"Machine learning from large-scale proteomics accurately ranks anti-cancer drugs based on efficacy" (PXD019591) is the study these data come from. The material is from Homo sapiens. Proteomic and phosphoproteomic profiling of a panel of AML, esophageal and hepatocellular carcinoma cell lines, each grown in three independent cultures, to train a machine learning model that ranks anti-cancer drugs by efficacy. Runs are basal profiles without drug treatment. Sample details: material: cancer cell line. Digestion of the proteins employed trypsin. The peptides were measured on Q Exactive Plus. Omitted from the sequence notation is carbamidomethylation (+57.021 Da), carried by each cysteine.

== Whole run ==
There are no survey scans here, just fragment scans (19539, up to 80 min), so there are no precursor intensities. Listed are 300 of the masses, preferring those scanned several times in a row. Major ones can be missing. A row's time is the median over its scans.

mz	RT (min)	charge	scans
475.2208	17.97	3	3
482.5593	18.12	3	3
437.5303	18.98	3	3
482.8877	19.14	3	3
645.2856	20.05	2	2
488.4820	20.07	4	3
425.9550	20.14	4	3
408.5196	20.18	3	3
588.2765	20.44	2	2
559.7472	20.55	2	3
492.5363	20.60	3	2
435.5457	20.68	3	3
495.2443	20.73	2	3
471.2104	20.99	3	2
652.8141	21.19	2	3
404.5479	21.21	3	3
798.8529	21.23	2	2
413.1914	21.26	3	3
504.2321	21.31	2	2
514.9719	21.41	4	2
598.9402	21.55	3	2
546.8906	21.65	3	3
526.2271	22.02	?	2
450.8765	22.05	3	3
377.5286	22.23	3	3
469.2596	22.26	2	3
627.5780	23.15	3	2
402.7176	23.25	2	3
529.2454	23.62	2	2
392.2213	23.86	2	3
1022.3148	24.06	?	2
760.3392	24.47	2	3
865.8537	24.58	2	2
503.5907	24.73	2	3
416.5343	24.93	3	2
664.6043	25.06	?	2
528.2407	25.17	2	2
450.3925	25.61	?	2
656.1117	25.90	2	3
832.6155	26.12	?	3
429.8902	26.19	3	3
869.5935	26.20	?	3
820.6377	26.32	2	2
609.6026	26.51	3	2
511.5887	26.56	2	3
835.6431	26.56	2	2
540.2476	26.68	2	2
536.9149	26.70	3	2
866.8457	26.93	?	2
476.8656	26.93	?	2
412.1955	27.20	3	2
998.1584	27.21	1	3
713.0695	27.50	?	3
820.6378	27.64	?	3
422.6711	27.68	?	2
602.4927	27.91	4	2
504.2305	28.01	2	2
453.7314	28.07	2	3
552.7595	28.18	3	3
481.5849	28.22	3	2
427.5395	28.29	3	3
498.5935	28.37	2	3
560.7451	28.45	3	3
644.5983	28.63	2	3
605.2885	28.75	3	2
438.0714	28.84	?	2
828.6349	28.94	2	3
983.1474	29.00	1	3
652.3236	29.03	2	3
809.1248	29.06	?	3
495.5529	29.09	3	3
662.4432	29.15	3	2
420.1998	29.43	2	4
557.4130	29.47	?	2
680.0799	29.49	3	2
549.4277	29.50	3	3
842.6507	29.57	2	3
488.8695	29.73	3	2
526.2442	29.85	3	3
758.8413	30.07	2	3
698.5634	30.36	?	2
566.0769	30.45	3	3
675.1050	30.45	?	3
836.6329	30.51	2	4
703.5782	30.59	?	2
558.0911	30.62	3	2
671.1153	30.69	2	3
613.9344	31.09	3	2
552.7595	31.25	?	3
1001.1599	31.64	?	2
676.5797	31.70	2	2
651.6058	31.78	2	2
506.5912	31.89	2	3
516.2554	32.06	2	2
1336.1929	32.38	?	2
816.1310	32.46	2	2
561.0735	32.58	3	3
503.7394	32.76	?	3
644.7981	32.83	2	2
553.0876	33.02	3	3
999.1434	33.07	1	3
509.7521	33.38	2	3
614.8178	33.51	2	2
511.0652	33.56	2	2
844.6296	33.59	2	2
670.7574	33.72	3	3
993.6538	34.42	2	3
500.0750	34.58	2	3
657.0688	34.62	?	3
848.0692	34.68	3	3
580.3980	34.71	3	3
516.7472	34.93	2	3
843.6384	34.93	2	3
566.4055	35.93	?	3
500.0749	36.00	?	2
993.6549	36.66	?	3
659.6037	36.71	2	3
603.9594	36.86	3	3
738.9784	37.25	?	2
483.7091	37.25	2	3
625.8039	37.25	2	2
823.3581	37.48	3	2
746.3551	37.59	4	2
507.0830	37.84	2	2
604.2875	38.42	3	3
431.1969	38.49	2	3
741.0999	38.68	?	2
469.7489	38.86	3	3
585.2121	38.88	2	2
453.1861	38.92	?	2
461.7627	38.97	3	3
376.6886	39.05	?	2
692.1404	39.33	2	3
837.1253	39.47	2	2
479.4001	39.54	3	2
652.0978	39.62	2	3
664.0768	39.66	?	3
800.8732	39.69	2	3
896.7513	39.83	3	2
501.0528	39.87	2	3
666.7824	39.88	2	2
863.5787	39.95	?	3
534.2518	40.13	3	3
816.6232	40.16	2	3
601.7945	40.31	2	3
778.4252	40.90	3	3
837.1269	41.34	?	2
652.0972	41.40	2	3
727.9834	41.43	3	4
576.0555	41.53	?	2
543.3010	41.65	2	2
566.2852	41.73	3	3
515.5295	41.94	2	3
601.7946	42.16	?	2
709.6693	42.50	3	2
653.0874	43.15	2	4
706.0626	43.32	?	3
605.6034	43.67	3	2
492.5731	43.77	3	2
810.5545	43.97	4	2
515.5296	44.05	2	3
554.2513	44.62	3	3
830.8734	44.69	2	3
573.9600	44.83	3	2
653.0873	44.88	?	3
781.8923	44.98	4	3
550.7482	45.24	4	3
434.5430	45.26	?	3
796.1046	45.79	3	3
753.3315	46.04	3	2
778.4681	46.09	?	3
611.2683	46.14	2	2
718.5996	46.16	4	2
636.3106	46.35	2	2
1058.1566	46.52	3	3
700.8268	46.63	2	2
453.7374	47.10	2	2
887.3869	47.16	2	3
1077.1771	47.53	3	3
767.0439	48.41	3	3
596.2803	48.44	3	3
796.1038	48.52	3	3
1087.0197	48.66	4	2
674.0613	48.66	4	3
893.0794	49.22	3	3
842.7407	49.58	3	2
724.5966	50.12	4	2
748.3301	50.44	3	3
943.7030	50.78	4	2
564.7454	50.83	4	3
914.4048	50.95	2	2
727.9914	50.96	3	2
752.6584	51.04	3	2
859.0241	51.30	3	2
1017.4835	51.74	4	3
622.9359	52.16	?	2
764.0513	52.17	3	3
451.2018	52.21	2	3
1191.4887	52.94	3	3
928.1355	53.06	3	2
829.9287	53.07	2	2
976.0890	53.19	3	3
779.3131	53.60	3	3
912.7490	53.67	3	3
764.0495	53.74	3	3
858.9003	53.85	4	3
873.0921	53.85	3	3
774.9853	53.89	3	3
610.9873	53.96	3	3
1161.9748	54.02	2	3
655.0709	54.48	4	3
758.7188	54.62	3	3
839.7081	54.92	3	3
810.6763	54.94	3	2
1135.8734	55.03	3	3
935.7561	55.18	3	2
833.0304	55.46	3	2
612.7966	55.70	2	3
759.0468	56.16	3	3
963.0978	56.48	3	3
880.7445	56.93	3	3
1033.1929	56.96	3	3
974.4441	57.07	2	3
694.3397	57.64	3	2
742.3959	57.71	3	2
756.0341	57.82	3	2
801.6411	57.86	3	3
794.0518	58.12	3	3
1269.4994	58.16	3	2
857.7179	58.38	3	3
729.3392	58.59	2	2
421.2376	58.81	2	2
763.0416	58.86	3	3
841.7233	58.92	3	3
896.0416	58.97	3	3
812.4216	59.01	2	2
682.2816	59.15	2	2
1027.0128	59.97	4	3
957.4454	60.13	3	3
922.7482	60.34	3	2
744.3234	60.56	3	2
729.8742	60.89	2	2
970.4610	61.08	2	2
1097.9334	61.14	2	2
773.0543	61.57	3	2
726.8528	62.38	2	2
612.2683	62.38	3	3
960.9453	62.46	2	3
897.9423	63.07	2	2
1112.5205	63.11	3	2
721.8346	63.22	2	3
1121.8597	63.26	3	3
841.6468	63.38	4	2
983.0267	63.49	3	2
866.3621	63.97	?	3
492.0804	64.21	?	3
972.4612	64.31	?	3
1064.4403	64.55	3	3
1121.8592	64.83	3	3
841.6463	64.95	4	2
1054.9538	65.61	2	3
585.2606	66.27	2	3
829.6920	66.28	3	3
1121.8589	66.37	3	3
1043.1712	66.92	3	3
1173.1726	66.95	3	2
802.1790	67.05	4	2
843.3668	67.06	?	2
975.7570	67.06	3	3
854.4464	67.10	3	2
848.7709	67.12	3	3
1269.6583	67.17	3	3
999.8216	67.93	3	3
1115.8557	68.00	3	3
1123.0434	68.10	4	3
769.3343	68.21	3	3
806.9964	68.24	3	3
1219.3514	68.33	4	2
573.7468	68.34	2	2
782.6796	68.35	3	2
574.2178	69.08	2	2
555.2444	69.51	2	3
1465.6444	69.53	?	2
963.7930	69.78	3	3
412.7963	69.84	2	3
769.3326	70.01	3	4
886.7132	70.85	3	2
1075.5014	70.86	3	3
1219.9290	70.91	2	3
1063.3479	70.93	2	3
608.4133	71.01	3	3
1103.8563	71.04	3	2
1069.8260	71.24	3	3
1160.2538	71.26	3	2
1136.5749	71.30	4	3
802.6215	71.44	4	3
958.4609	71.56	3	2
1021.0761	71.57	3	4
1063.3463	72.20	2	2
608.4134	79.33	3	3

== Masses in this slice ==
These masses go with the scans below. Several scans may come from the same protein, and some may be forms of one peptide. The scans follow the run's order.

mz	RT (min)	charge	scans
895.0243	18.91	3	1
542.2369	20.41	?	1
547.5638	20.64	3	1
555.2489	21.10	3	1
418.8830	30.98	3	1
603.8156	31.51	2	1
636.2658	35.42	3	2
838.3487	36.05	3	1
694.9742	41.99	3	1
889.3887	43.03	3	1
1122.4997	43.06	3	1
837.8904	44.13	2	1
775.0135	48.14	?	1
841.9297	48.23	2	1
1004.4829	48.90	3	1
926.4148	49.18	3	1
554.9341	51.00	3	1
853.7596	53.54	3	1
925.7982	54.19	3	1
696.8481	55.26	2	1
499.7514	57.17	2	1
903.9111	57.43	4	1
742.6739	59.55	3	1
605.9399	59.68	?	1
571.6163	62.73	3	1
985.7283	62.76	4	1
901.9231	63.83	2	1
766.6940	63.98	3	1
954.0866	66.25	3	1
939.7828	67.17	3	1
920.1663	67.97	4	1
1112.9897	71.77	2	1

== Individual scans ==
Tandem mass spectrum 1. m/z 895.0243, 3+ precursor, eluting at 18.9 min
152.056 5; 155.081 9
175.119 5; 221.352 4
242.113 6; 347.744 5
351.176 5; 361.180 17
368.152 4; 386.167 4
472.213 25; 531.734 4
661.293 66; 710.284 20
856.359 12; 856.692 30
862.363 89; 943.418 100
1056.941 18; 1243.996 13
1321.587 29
Assignments:
y10-H3PO4 943.418
precursor-H3PO4³⁺ 862.363
y14-H3PO4²⁺ 661.293
y14-H3PO4 1321.587
y10-H3PO4²⁺ 472.213
y14²⁺ 710.284
y23-H3PO4²⁺ 1056.941
y3 361.180
b2 155.081
b3 242.113
y1 175.119
b5 386.167
b5-H2O 368.152
Match: PGSGSSSGSSNSGSQPGSHPGSQS[Phospho]GSGER
Reliability: doubtful
Not ruled out: PGSGSSSGSSNSGSQPGSHPGS[Phospho]QSGSGER, doubtful; PGSGSSSGSSNSGSQPGSHPGSQSGS[Phospho]GER, doubtful
The doubt is over which residue is modified.
From: Mitogen-activated protein kinase kinase kinase kinase 4 (MAP4K4, O95819)

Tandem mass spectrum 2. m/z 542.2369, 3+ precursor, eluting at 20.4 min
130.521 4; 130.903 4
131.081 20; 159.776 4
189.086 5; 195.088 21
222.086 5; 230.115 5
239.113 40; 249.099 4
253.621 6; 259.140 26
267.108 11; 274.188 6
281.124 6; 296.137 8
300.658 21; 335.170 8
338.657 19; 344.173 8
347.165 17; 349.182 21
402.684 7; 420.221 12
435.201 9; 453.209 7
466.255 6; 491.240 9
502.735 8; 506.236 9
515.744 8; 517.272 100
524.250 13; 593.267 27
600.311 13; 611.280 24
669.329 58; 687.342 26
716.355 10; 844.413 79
Assignments:
y5 517.272
a2 239.113
b6-H2O 593.267
y5²⁺ 259.140
y7-H3PO4 687.342
b6 611.280
y3 349.182
y6-H3PO4²⁺ 300.658
y6-H3PO4 600.311
b5 524.250
y4 420.221
b2 267.108
b4-H2O 435.201
b5-H2O 506.236
y7-H3PO4²⁺ 344.173
b4 453.209
b5-H2O²⁺ 253.621
TQ internal 230.115
ST internal 189.086
b2-H2O 249.099
Match: HEVSASTQST[Phospho]PASSR
Reliability: confident
Not ruled out: -
From: Spectrin beta chain, non-erythrocytic 1 (SPTBN1, Q01082)

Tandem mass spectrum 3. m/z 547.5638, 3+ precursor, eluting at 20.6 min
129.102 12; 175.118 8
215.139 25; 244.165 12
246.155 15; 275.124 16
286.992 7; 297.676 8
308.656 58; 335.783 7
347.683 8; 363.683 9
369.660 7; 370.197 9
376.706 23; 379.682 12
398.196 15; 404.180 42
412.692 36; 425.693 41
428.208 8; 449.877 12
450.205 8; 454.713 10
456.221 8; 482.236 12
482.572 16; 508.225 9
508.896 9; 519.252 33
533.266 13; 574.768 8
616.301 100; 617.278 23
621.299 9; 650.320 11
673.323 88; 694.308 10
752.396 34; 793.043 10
Assignments:
y6 616.301
y7 673.323
y6²⁺ 308.656
y5 519.252
b5 617.278
b2 275.124
y2 246.155
b3-H2O 370.197
y1 175.118
Match: HHLDNSS[Phospho]PGPGSEAR
Reliability: leaning
Not ruled out: HHLDNS[Phospho]SPGPGSEAR, doubtful
The doubt is over which residue is modified.
From: Ataxin-2-like protein (ATXN2L, Q8WWM7)

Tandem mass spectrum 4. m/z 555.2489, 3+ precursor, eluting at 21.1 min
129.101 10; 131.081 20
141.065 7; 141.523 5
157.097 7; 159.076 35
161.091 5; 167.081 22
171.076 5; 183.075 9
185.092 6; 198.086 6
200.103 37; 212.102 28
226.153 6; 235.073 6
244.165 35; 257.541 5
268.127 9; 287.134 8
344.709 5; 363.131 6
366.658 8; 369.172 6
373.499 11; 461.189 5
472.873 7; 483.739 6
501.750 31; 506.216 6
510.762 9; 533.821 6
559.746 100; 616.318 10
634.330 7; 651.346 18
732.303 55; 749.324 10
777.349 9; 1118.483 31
Assignments:
y10²⁺ 559.746
y6 732.303
AQ internal 200.103
y2 244.165
b2 159.076
y10 1118.483
b3-H2O 212.102
PS-H2O internal 167.081
a2 131.081
y1-H2O 129.101
y10-H3PO4²⁺ 510.762
SAQ internal 287.134
y6²⁺ 366.658
y3-H3PO4²⁺ 157.097
y6-H3PO4 634.330
b2-H2O 141.065
PS internal 185.092
y2-H2O 226.153
Match: ASAQSTPSTTPHSS[Phospho]PK
Reliability: leaning
Not ruled out: ASAQSTPSTTPHS[Phospho]SPK, doubtful
The doubt is over which residue is modified.
From: Putative monooxygenase p33MONOX (KIAA1191, Q96A73)

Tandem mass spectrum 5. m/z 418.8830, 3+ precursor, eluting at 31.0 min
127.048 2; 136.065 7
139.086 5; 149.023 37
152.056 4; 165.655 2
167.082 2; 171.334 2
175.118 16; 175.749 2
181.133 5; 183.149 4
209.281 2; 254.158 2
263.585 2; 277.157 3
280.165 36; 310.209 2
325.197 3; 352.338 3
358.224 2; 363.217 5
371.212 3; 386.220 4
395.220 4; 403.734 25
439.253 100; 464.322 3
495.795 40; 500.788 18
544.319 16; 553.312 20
Assignments:
y8²⁺ 439.253
y9²⁺ 495.795
b3-H3PO4 280.165
y7²⁺ 403.734
y5 553.312
y10²⁺ 544.319
y1 175.118
y10³⁺ 363.217
precursor-H3PO4³⁺ 386.220
y7-NH3²⁺ 395.220
APR internal 325.197
y5²⁺ 277.157
b2-H3PO4 167.082
PR internal 254.158
Match: S[Phospho]PLAPRPPPSR
Reliability: confident
Not ruled out: -
From: Histone-lysine N-methyltransferase 2B (KMT2B, Q9UMN6)

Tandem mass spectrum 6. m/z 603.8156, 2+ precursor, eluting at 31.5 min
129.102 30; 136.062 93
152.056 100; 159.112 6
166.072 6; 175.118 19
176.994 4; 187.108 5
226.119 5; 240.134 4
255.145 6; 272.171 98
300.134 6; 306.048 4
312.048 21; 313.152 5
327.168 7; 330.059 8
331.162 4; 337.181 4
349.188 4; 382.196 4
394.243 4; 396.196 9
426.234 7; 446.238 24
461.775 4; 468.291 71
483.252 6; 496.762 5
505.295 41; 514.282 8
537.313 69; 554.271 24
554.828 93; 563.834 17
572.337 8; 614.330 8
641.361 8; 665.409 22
Assignments:
y2 272.171
precursor-H3PO4²⁺ 554.828
y4 468.291
y5-H3PO4 537.313
y10-H3PO4²⁺ 505.295
y10²⁺ 554.271
y6-H3PO4 665.409
y1 175.118
b7-H3PO4 641.361
b6 572.337
b5-H2O 426.234
y2-NH3 255.145
a2 159.112
b4-H2O 313.152
b2 187.108
b3-H2O 226.119
y9-H3PO4²⁺ 461.775
b4 331.162
y6²⁺ 382.196
Match: VSGSLKS[Phospho]PVPR
Reliability: confident
Not ruled out: -
From: THO complex subunit 2 (THOC2, Q8NI27)

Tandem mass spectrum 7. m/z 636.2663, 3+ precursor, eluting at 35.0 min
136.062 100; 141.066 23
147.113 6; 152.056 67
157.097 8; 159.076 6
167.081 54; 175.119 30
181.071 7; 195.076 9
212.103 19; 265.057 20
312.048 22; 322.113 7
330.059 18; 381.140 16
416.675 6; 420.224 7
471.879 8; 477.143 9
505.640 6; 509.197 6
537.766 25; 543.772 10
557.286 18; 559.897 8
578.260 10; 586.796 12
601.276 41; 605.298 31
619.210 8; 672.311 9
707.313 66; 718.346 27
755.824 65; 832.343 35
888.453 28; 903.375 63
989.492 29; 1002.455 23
Assignments: nothing assigned
Match: none found

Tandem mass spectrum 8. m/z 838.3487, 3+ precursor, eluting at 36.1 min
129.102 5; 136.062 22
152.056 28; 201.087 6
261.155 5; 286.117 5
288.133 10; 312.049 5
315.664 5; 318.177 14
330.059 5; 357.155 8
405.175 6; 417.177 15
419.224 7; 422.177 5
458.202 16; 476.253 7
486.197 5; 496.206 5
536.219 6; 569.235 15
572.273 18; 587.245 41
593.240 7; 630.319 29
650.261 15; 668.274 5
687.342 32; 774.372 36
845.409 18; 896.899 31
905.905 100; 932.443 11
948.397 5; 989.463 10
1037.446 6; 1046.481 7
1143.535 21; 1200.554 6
Assignments:
y26²⁺ 905.905
y10 774.372
y9 687.342
y26-H2O²⁺ 896.899
y8 630.319
y15 1143.535
y15²⁺ 572.273
y11 845.409
y4 318.177
y12 932.443
y13 989.463
y14 1046.481
y5 419.224
b4-H3PO4 405.175
y16 1200.554
AE internal 201.087
y1-H2O 129.102
y8²⁺ 315.664
y3 261.155
Match: TSS[Phospho]FAEPGGGGGGGGGGPGGSASGPGGTGGGK
Reliability: tentative
Not ruled out: TS[Phospho]SFAEPGGGGGGGGGGPGGSASGPGGTGGGK, doubtful; T[Phospho]SSFAEPGGGGGGGGGGPGGSASGPGGTGGGK, doubtful
The doubt is over which residue is modified.
From: Glycogen synthase kinase-3 alpha (GSK3A, P49840)

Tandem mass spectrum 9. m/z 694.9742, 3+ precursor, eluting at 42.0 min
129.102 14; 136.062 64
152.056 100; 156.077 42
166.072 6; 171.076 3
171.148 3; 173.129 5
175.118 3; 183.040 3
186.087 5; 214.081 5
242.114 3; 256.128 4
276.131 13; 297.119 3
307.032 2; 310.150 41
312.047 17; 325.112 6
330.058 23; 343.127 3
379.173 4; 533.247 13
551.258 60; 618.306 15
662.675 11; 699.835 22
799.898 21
Assignments:
y6 551.258
y1 156.077
y3 310.150
y14²⁺ 699.835
y16²⁺ 799.898
y13²⁺ 618.306
y6²⁺ 276.131
y6-H2O 533.247
y4-H2O 379.173
PGS internal 242.114
b2-H3PO4 171.076
Match: TS[Phospho]SESIYSRPGSSIPGSPGH
Reliability: tentative
Not ruled out: T[Phospho]SSESIYSRPGSSIPGSPGH, doubtful; TSS[Phospho]ESIYSRPGSSIPGSPGH, doubtful
The doubt is over which residue is modified.
From: Actin-binding LIM protein 1 (ABLIM1, O14639)

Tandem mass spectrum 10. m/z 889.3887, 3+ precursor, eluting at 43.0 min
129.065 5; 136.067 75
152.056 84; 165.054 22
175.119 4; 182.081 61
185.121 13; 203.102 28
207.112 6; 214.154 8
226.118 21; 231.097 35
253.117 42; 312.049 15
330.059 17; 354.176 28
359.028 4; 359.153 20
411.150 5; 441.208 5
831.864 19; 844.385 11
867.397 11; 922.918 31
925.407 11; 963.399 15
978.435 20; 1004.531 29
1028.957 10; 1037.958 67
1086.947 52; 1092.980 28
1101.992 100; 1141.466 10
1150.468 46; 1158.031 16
Assignments: nothing assigned
Match: not identified

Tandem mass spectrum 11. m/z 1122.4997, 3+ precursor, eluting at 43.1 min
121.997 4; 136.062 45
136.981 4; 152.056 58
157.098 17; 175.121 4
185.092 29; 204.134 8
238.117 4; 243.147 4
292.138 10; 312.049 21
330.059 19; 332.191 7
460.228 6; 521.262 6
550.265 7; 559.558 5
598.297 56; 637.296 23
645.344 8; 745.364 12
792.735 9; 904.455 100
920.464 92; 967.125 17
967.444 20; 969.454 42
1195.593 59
Assignments:
y9 904.455
y20-H3PO4²⁺ 920.464
y12 1195.593
y12²⁺ 598.297
y20²⁺ 969.454
b2 185.092
y6 637.296
a2 157.098
y16-H3PO4²⁺ 745.364
PGH internal 292.138
y2 204.134
y5 550.265
y3 332.191
PAPGH internal 460.228
y10²⁺ 521.262
Match: [Acetyl]-AAPSPSGGGGSGGGSGSGTPGPVGS[Phospho]PAPGHPAVSSMQGK
Reliability: fairly confident
Not ruled out: -
From: Dual specificity mitogen-activated protein kinase kinase 4 (MAP2K4, P45985)

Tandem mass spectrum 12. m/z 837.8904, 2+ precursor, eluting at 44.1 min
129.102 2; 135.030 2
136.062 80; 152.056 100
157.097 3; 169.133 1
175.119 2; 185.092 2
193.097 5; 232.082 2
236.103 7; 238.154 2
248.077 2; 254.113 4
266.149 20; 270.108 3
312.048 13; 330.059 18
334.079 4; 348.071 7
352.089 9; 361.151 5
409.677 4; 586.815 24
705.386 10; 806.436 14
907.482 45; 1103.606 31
Assignments:
y9 907.482
y11 1103.606
y12-H3PO4²⁺ 586.815
y8 806.436
y7 705.386
PSS[Phospho] internal 352.089
a2 193.097
PSS[Phospho]-H2O internal 334.079
y1 175.119
Match: GYPSS[Phospho]PVTTASGTTLR
Reliability: fairly confident
Not ruled out: -
From: Chromodomain-helicase-DNA-binding protein 8 (CHD8, Q9HCK8)

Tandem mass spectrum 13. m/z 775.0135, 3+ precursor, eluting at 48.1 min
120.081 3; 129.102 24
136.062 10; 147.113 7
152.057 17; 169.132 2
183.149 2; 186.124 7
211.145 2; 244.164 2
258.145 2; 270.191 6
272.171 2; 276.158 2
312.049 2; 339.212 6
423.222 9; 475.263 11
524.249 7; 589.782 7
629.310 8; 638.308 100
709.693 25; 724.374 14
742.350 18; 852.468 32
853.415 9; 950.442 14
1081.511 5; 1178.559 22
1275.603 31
Assignments:
y11²⁺ 638.308
y11 1275.603
y1-H2O 129.102
y10 1178.559
precursor-H3PO4³⁺ 742.350
b9-H3PO4 950.442
y3 423.222
b12-H3PO4²⁺ 629.310
y1 147.113
y10²⁺ 589.782
b10-H3PO4²⁺ 524.249
GK internal 186.124
b2 270.191
b3-H3PO4 339.212
y9 1081.511
immonium F 120.081
y2-H2O 258.145
PL-CO internal 183.149
PL internal 211.145
y2 276.158
Match: RLS[Phospho]S[Phospho]ASTGKPPLSVEDDFEK
Reliability: doubtful
Not ruled out: RLS[Phospho]SAS[Phospho]TGKPPLSVEDDFEK, doubtful; RLS[Phospho]SAST[Phospho]GKPPLSVEDDFEK, doubtful; RLSS[Phospho]AS[Phospho]TGKPPLSVEDDFEK, doubtful
The doubt is over which residue is modified.
From: Zinc finger CCCH domain-containing protein 11A (ZC3H11A, O75152) (or a close relative)

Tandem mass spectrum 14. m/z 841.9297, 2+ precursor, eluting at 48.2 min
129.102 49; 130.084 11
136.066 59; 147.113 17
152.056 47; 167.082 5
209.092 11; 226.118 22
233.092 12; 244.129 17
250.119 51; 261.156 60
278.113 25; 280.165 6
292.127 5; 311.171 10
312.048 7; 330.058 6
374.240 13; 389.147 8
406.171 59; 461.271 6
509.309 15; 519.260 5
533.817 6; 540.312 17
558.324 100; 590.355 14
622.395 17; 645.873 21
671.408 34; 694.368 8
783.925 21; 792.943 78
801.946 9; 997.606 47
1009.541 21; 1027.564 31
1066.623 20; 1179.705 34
Assignments:
y5 558.324
precursor-H3PO4²⁺ 792.943
y2 261.156
b3 406.171
a2 250.119
y1-H2O 129.102
y9 997.606
y6 671.408
y11-H3PO4 1179.705
b9-H3PO4 1027.564
b2 278.113
y10-H3PO4 1066.623
y2-NH3 244.129
y5-H2O 540.312
y1 147.113
y11-H3PO4²⁺ 590.355
y3 374.240
y1-NH3 130.084
b3-NH3 389.147
y12-H2O²⁺ 694.368
y10-H3PO4²⁺ 533.817
y4 461.271
YQ internal 292.127
b4 519.260
Match: NYQLS[Phospho]PTKLPSINK
Reliability: confident
Not ruled out: -
From: Nibrin (NBN, O60934)

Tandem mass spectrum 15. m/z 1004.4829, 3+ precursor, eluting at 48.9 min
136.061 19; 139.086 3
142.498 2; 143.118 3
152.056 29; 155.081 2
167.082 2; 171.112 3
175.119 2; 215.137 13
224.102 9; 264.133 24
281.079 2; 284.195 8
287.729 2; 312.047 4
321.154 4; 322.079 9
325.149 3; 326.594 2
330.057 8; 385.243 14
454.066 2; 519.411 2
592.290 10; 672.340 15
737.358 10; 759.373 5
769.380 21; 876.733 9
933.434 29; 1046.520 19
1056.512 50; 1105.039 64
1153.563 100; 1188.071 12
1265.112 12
Assignments:
y21²⁺ 1153.563
y20²⁺ 1105.039
y19²⁺ 1056.512
y9 933.434
y10 1046.520
y6 672.340
b4 385.243
IT internal 215.137
y24-H3PO4²⁺ 1265.112
y22-H3PO4²⁺ 1188.071
y11²⁺ 592.290
PGS[Phospho] internal 322.079
b3 284.195
y7 759.373
b2 171.112
a2 143.118
PG internal 155.081
y1 175.119
Match: GLITPGS[Phospho]PPPAQQNQYVHISSSPQNTGR
Reliability: fairly confident
Not ruled out: -
From: Ataxin-1 (ATXN1, P54253)

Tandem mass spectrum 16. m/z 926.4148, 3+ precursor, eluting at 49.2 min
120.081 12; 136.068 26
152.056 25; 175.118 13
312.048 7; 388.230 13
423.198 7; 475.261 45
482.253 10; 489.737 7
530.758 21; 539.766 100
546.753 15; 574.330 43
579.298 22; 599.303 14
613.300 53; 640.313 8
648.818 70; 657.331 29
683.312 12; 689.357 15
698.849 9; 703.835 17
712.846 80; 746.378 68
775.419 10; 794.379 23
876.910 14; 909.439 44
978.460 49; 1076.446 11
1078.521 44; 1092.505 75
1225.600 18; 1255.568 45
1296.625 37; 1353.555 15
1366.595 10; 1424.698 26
Assignments:
b10²⁺ 539.766
b13²⁺ 712.846
y11-H3PO4 1092.505
b12²⁺ 648.818
y8 746.378
b11²⁺ 613.300
y10-H3PO4 978.460
y5 475.261
y12-H3PO4 1255.568
b10 1078.521
y9 909.439
y6 574.330
b12 1296.625
b13 1424.698
b14²⁺ 794.379
b5 579.298
b10-H2O²⁺ 530.758
b11 1225.600
y11-H3PO4²⁺ 546.753
y7 689.357
y12 1353.555
y4 388.230
y1 175.118
immonium F 120.081
y10 1076.446
b9²⁺ 482.253
b7 775.419
b4 423.198
y10-H3PO4²⁺ 489.737
Match: N[Deamidated]GLHRPVSTDFAQYNS[Phospho]YGDVSGGVR
Reliability: fairly confident
Not ruled out: -
From: Actin-binding LIM protein 1 (ABLIM1, O14639)

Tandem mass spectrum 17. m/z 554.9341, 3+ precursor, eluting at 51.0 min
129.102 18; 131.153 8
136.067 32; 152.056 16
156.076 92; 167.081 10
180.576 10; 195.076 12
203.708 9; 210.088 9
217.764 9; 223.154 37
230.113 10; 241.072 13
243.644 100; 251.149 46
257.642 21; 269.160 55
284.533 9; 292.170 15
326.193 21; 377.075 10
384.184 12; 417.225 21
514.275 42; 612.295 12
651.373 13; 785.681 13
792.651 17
Assignments:
y1 156.076
y2 269.160
b2 251.149
b5-H3PO4 514.275
a2 223.154
b5-H3PO4²⁺ 257.642
b4-H3PO4 417.225
y5 612.295
y3 384.184
TQ internal 230.113
Match: HLPS[Phospho]PPLTQEVDLH
Reliability: fairly confident
Not ruled out: -
From: Son of sevenless homolog 1 (SOS1, Q07889)

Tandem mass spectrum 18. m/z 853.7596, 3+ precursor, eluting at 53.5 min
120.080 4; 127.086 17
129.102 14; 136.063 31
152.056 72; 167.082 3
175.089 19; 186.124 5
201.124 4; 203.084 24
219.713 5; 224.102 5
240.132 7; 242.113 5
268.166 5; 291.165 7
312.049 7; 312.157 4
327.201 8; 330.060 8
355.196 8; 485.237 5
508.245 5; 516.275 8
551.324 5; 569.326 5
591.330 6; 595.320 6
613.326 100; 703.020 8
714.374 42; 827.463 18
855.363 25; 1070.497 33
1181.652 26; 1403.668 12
Assignments:
y6 613.326
y7 714.374
b10-H3PO4 1070.497
y12 1181.652
b2 203.084
a2 175.089
y8 827.463
y1-H2O 129.102
LPSG internal 355.196
y5 516.275
y3 291.165
y12²⁺ 591.330
y6-H2O 595.320
y2-H2O 186.124
PSGLLT internal 569.326
PSG internal 242.113
PSG-H2O internal 224.102
LS internal 201.124
Match: AMLSEQNRAS[Phospho]PLPSGLLTPPQSGK
Reliability: leaning
Not ruled out: AMLS[Phospho]EQNRASPLPSGLLTPPQSGK, doubtful
The doubt is over which residue is modified.
From: G1/S-specific cyclin-E1 (CCNE1, P24864)

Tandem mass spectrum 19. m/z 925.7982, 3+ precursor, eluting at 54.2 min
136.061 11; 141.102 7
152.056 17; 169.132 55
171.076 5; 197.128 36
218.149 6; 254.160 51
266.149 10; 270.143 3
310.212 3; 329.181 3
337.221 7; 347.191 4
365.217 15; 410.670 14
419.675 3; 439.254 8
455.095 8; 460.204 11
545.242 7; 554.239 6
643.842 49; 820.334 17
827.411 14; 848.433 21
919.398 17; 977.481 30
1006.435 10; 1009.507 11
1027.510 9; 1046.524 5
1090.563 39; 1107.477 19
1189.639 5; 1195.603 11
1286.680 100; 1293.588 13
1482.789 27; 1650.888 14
Assignments:
y12 1286.680
PV-CO internal 169.132
b2 254.160
y12²⁺ 643.842
y10 1090.563
PV internal 197.128
y9 977.481
y14 1482.789
y8 848.433
b10-H2O 1107.477
b7-H2O 820.334
b8-H2O 919.398
PAPV internal 365.217
b7-H2O²⁺ 410.670
y16 1650.888
b12 1293.588
b12-H3PO4 1195.603
b8-H2O²⁺ 460.204
b9-H2O 1006.435
PAP internal 266.149
b10-H3PO4 1027.510
PVIE internal 439.254
b10-H2O²⁺ 554.239
y2 218.149
y11 1189.639
y3 347.191
PVI internal 310.212
y3-H2O 329.181
TPA internal 270.143
b7²⁺ 419.675
Match: RPSTS[Phospho]QTVSTPAPVPVIESTEAIEAK
Reliability: doubtful
Not ruled out: RPS[Phospho]TSQTVSTPAPVPVIESTEAIEAK, doubtful; RPST[Phospho]SQTVSTPAPVPVIESTEAIEAK, doubtful
The doubt is over which residue is modified.
From: Nucleoprotein TPR (TPR, P12270)

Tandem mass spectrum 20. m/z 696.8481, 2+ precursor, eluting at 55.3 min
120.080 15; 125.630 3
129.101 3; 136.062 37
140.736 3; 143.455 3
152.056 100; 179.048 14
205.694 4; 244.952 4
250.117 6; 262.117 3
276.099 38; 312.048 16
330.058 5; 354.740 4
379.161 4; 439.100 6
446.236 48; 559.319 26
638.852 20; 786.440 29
Assignments:
y4 446.236
y7 786.440
y5 559.319
Match: QS[Phospho]PTLNLLPSSR
Reliability: leaning
Not ruled out: QSPT[Phospho]LNLLPSSR, doubtful
The doubt is over which residue is modified.
From: Ubinuclein-2 (UBN2, Q6ZU65)

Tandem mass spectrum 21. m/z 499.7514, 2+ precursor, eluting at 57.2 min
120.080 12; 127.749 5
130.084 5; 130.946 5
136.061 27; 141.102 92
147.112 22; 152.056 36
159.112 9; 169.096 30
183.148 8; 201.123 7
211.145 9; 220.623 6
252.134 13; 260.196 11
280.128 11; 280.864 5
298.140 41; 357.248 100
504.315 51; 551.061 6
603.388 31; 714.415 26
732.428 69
Assignments:
y3 357.248
y6 732.428
y4 504.315
b3-H3PO4 298.140
y5 603.388
b2-H3PO4 169.096
y6-H2O 714.415
y1 147.112
immonium F 120.080
y2 260.196
PL internal 211.145
PL-CO internal 183.148
y1-NH3 130.084
Match: S[Phospho]VEVFPLK
Reliability: confident
Not ruled out: -
From: Protein FAM171A1 (FAM171A1, Q5VUB5)

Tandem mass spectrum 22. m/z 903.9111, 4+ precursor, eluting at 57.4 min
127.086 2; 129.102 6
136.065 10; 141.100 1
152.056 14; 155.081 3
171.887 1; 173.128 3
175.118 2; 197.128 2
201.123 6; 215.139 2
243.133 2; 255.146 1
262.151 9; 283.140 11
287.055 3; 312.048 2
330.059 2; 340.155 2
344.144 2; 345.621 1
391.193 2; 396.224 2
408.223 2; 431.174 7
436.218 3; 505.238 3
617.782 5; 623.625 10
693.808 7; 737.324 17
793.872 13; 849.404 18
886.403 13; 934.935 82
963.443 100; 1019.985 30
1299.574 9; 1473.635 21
Assignments:
y18²⁺ 963.443
y17²⁺ 934.935
y19²⁺ 1019.985
y13 1473.635
y7 849.404
y13²⁺ 737.324
y16²⁺ 886.403
y14²⁺ 793.872
PGQ internal 283.140
y17³⁺ 623.625
y2 262.151
y11 1299.574
SLDD internal 431.174
y12²⁺ 693.808
SL internal 201.123
b11-H3PO4²⁺ 617.782
y4 505.238
GP internal 155.081
SL-CO internal 173.128
y1 175.118
LDD internal 344.144
LE internal 243.133
GP-CO internal 127.086
y3 391.193
PGQL internal 396.224
LE-CO internal 215.139
Match: KIS[Phospho]ENSYSLDDLEIGPGQLSSSTFDSEKNESR
Reliability: doubtful
Not ruled out: KISENS[Phospho]YSLDDLEIGPGQLSSSTFDSEKNESR, doubtful; KISENSYS[Phospho]LDDLEIGPGQLSSSTFDSEKNESR, doubtful
The doubt is over which residue is modified.
From: LIM domain and actin-binding protein 1 (LIMA1, Q9UHB6)

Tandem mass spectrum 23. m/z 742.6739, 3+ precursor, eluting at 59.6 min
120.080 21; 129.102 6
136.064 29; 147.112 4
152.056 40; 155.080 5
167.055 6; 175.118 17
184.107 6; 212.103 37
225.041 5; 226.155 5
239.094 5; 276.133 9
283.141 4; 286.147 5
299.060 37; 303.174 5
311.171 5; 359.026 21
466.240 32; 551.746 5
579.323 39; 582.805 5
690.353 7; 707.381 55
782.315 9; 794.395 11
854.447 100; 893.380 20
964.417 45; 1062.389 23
Assignments:
y6 854.447
y5 707.381
b9-H3PO4 964.417
y4 579.323
PN internal 212.103
y3 466.240
b9 1062.389
immonium F 120.080
b8-H3PO4 893.380
y1 175.118
FQ internal 276.133
y5-NH3 690.353
PN-CO internal 184.107
y9²⁺ 582.805
y2 303.174
PNV internal 311.171
y2-NH3 286.147
APN internal 283.141
Match: S[Phospho]LPSHMEEAPNVFQLYQR
Reliability: tentative
Not ruled out: SLPS[Phospho]HMEEAPNVFQLYQR, doubtful
The doubt is over which residue is modified.
From: Intermembrane lipid transfer protein VPS13D (VPS13D, Q5THJ4)

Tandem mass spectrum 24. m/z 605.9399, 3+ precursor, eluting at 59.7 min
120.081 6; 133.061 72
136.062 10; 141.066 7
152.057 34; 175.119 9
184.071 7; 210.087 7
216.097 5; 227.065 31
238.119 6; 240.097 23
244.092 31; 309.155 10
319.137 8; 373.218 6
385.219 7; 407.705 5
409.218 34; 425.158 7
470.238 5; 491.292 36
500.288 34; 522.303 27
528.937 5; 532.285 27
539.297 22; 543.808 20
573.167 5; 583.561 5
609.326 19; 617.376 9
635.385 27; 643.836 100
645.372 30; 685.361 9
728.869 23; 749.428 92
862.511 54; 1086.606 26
Assignments:
y11-H3PO4²⁺ 643.836
y6 749.428
y7 862.511
y3 409.218
y8²⁺ 500.288
b2-NH3 227.065
b2 244.092
y5 635.385
y4 522.303
y9 1086.606
y9²⁺ 543.808
y10²⁺ 609.326
y1 175.119
y5-H2O 617.376
immonium F 120.081
a2 216.097
Match: DQSTS[Phospho]MSHINLLFSR
Reliability: leaning
Not ruled out: DQS[Phospho]TSMSHINLLFSR, doubtful; DQST[Phospho]SMSHINLLFSR, doubtful
The doubt is over which residue is modified.
From: Protein FAM171A1 (FAM171A1, Q5VUB5)

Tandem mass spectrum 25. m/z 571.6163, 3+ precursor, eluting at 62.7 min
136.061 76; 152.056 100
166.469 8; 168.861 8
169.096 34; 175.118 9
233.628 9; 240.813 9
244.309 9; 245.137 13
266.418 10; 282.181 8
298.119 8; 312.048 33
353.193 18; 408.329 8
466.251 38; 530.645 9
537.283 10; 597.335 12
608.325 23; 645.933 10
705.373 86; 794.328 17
Assignments:
y7 705.373
y4 466.251
y6 608.325
y7²⁺ 353.193
PAFPAL internal 597.335
y5 537.283
y1 175.118
y4²⁺ 233.628
PAL internal 282.181
b3-H3PO4 298.119
Match: S[Phospho]MPAFPALLPAAPGHR
Reliability: fairly confident
Not ruled out: -
From: Nck-associated protein 5-like (NCKAP5L, Q9HCH0)

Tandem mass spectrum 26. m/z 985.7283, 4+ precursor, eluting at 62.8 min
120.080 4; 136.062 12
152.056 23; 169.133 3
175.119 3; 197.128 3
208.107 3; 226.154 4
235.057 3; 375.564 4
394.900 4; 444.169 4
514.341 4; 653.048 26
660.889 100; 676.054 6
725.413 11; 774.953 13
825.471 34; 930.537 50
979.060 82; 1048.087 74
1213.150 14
Assignments:
y12²⁺ 660.889
y18²⁺ 979.060
y17²⁺ 930.537
y15²⁺ 825.471
y18³⁺ 653.048
y14²⁺ 774.953
y13²⁺ 725.413
immonium F 120.080
PV-CO internal 169.133
y1 175.119
PV internal 197.128
Match: GPLS[Phospho]QN[Deamidated]GSFGPSPVSGGECSPPLTVEPPVRPLSATLNR
Reliability: tentative
Not ruled out: -
From: Transport and Golgi organization protein 1 homolog (MIA3, Q5JRA6), if the peptide is right

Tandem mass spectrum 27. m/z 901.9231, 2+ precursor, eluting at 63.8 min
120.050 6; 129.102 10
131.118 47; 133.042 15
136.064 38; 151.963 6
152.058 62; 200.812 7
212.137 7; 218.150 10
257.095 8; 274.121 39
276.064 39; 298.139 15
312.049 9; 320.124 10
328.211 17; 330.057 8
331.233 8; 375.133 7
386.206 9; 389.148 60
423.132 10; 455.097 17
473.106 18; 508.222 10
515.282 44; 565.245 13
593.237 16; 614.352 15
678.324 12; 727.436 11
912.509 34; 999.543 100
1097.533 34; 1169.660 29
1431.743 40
Assignments:
y10-H3PO4 999.543
b3 389.148
y5-H3PO4 515.282
y14-H3PO4 1431.743
b2 274.121
CD internal 276.064
y9-H3PO4 912.509
y12-H3PO4 1169.660
b5 593.237
y6-H3PO4 614.352
immonium C(cam) 133.042
a5 565.245
y7-H3PO4 727.436
CDF internal 423.132
DFG internal 320.124
y1-H2O 129.102
y2 218.150
ISGQ internal 386.206
y3 331.233
Match: LCDFGISGQLVDS[Phospho]IAK
Reliability: confident
Not ruled out: -
From: Dual specificity mitogen-activated protein kinase kinase 4 (MAP2K4, P45985)

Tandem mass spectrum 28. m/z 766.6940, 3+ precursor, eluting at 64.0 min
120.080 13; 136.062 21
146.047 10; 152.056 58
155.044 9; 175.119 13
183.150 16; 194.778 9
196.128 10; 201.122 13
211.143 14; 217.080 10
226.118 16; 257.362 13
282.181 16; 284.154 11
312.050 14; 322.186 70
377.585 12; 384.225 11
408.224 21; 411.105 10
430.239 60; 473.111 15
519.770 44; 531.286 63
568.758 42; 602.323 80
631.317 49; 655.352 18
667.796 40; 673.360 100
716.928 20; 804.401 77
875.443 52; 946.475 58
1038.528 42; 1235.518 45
Assignments:
y7 673.360
y6 602.323
y8 804.401
y5 531.286
y4 430.239
y10 946.475
y9 875.443
b12-H2O 1235.518
y7-H2O 655.352
TV internal 201.122
y1 175.119
b2 217.080
Match: TDTS[Phospho]PVLETAGTVAAMAATPSAR
Reliability: leaning
Not ruled out: TDT[Phospho]SPVLETAGTVAAMAATPSAR, doubtful; TDTSPVLET[Phospho]AGTVAAMAATPSAR, doubtful
The doubt is over which residue is modified.
From: Pseudouridylate synthase TRUB1 (TRUB1, Q8WWH5)

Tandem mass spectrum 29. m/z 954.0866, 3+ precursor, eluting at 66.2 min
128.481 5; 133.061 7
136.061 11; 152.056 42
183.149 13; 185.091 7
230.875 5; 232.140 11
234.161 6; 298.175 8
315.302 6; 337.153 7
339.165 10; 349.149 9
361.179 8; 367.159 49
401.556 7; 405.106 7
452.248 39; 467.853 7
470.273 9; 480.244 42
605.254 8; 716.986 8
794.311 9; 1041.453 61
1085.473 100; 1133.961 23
Assignments:
y19-H3PO4²⁺ 1085.473
b4 367.159
b5 480.244
a5 452.248
y2 232.140
a4 339.165
b4-H2O 349.149
SPL internal 298.175
y5 605.254
y3 361.179
SP internal 185.091
Match: [Gln->pyro-Glu]-QASPLIS[Phospho]PLLNDQACPRTDDEDEGR
Reliability: tentative
Not ruled out: [Gln->pyro-Glu]-QASPLISPLLNDQACPRT[Phospho]DDEDEGR, doubtful
The doubt is over which residue is modified.
From: FERM, ARHGEF and pleckstrin domain-containing protein 1 (FARP1, Q9Y4F1)

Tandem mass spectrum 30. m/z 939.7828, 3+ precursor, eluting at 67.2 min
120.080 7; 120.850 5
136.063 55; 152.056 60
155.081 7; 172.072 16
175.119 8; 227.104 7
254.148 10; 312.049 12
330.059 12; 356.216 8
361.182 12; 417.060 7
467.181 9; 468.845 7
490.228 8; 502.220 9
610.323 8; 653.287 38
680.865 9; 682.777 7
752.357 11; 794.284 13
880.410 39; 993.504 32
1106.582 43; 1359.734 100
Assignments: nothing assigned
Match: not identified

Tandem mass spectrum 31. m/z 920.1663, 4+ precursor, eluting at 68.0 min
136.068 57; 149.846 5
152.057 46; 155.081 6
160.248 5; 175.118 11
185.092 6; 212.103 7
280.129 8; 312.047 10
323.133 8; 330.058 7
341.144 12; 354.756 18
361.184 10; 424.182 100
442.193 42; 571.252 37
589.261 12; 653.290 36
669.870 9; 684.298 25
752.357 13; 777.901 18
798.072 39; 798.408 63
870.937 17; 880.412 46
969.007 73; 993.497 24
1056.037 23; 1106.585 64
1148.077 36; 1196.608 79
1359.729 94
Assignments:
y21²⁺ 1196.608
y16²⁺ 969.007
y21³⁺ isotope 798.408
y21³⁺ 798.072
y20²⁺ 1148.077
y18²⁺ 1056.037
y13²⁺ 777.901
y14²⁺ 870.937
y1 175.118
y11²⁺ 669.870
b3-H3PO4 280.129
Match: [Acetyl]-AS[Phospho]PSSFTYYCPPSSSPVWSEPLYSLRPEHAR
Reliability: tentative
Not ruled out: [Acetyl]-ASPSSFTY[Phospho]YCPPSSSPVWSEPLYSLRPEHAR, doubtful; [Acetyl]-ASPSSFTYY[Phospho]CPPSSSPVWSEPLYSLRPEHAR, doubtful; [Acetyl]-ASPS[Phospho]SFTYYCPPSSSPVWSEPLYSLRPEHAR, doubtful
The doubt is over which residue is modified.
From: Protein farnesyltransferase subunit beta (FNTB, P49356), if the peptide is right

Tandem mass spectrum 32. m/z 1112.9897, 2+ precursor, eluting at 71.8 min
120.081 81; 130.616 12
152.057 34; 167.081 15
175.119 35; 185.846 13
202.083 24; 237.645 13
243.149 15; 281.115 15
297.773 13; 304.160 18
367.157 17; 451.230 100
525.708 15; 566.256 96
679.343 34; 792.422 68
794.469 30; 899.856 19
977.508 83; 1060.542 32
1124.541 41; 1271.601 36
Assignments:
y3 451.230
y4 566.256
y8 977.508
immonium F 120.081
y6 792.422
y9 1124.541
y10 1271.601
y1 175.119
y5 679.343
y9-CH4SO 1060.542
b2 202.083
y2 304.160
Match: SNIS[Phospho]PNFNFM[Oxidation]GQLLDFER
Reliability: confident
Not ruled out: -
From: Dual specificity protein phosphatase 9 (DUSP9, Q99956) (or a close relative)

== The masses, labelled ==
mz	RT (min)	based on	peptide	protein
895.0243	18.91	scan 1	PGSGSSSGSSNSGSQPGSHPGSQS[Phospho]GSGER (site uncertain)	MAP4K4
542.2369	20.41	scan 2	HEVSASTQST[Phospho]PASSR	SPTBN1
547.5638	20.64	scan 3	HHLDNSS[Phospho]PGPGSEAR (site uncertain)	ATXN2L
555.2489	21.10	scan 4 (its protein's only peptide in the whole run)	ASAQSTPSTTPHSS[Phospho]PK (site uncertain)	KIAA1191 (rests on one peptide)
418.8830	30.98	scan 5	S[Phospho]PLAPRPPPSR	KMT2B
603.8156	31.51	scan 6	VSGSLKS[Phospho]PVPR	THOC2
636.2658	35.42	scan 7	unknown	-
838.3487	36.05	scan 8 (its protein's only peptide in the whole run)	TSS[Phospho]FAEPGGGGGGGGGGPGGSASGPGGTGGGK (site uncertain)	GSK3A (rests on one peptide)
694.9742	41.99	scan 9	TS[Phospho]SESIYSRPGSSIPGSPGH (site uncertain)	ABLIM1
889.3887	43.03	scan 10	unknown	-
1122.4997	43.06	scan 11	[Acetyl]-AAPSPSGGGGSGGGSGSGTPGPVGS[Phospho]PAPGHPAVSSMQGK	MAP2K4
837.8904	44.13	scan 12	GYPSS[Phospho]PVTTASGTTLR	CHD8
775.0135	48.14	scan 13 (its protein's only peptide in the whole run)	RLS[Phospho]S[Phospho]ASTGKPPLSVEDDFEK (site uncertain)	ZC3H11A (or a close relative) (rests on one peptide)
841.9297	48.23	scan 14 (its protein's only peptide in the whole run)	NYQLS[Phospho]PTKLPSINK	NBN (rests on one peptide)
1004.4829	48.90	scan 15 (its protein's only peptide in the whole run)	GLITPGS[Phospho]PPPAQQNQYVHISSSPQNTGR	ATXN1 (rests on one peptide)
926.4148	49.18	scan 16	N[Deamidated]GLHRPVSTDFAQYNS[Phospho]YGDVSGGVR	ABLIM1
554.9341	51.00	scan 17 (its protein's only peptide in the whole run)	HLPS[Phospho]PPLTQEVDLH	SOS1 (rests on one peptide)
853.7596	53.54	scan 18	AMLSEQNRAS[Phospho]PLPSGLLTPPQSGK (site uncertain)	CCNE1
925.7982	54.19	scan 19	RPSTS[Phospho]QTVSTPAPVPVIESTEAIEAK (site uncertain)	TPR
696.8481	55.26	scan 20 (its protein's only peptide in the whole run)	QS[Phospho]PTLNLLPSSR (site uncertain)	UBN2 (rests on one peptide)
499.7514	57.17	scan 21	S[Phospho]VEVFPLK	FAM171A1
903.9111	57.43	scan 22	KIS[Phospho]ENSYSLDDLEIGPGQLSSSTFDSEKNESR (site uncertain)	LIMA1
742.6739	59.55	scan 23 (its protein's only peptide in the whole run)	S[Phospho]LPSHMEEAPNVFQLYQR (site uncertain)	VPS13D (rests on one peptide)
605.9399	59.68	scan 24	DQSTS[Phospho]MSHINLLFSR (site uncertain)	FAM171A1
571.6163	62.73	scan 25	S[Phospho]MPAFPALLPAAPGHR	NCKAP5L
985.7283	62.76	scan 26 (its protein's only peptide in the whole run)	GPLS[Phospho]QN[Deamidated]GSFGPSPVSGGECSPPLTVEPPVRPLSATLNR (uncertain)	MIA3, if the peptide is right (rests on one peptide)
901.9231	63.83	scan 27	LCDFGISGQLVDS[Phospho]IAK	MAP2K4
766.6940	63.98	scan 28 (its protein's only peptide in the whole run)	TDTS[Phospho]PVLETAGTVAAMAATPSAR (site uncertain)	TRUB1 (rests on one peptide)
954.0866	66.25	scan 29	[Gln->pyro-Glu]-QASPLIS[Phospho]PLLNDQACPRTDDEDEGR (site uncertain)	FARP1
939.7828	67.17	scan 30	unknown	-
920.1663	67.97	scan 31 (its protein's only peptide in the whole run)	[Acetyl]-AS[Phospho]PSSFTYYCPPSSSPVWSEPLYSLRPEHAR (only a guess)	FNTB, if the peptide is right (rests on one peptide)
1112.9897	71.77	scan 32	SNIS[Phospho]PNFNFM[Oxidation]GQLLDFER	DUSP9 (or a close relative)

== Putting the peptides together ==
- Scans 9 and 16: 2 peptides of Actin-binding LIM protein 1 (ABLIM1, O14639). These scans cover residues 351-370 and 662-686 of its 778 residues.
- Scans 11 and 27: 2 peptides of Dual specificity mitogen-activated protein kinase kinase 4 (MAP2K4, P45985). These scans cover residues 2-40 and 245-260 of its 399 residues.
- Scans 21 and 24: 2 peptides of Protein FAM171A1 (FAM171A1, Q5VUB5). These scans cover residues 354-368 and 460-467 of its 890 residues.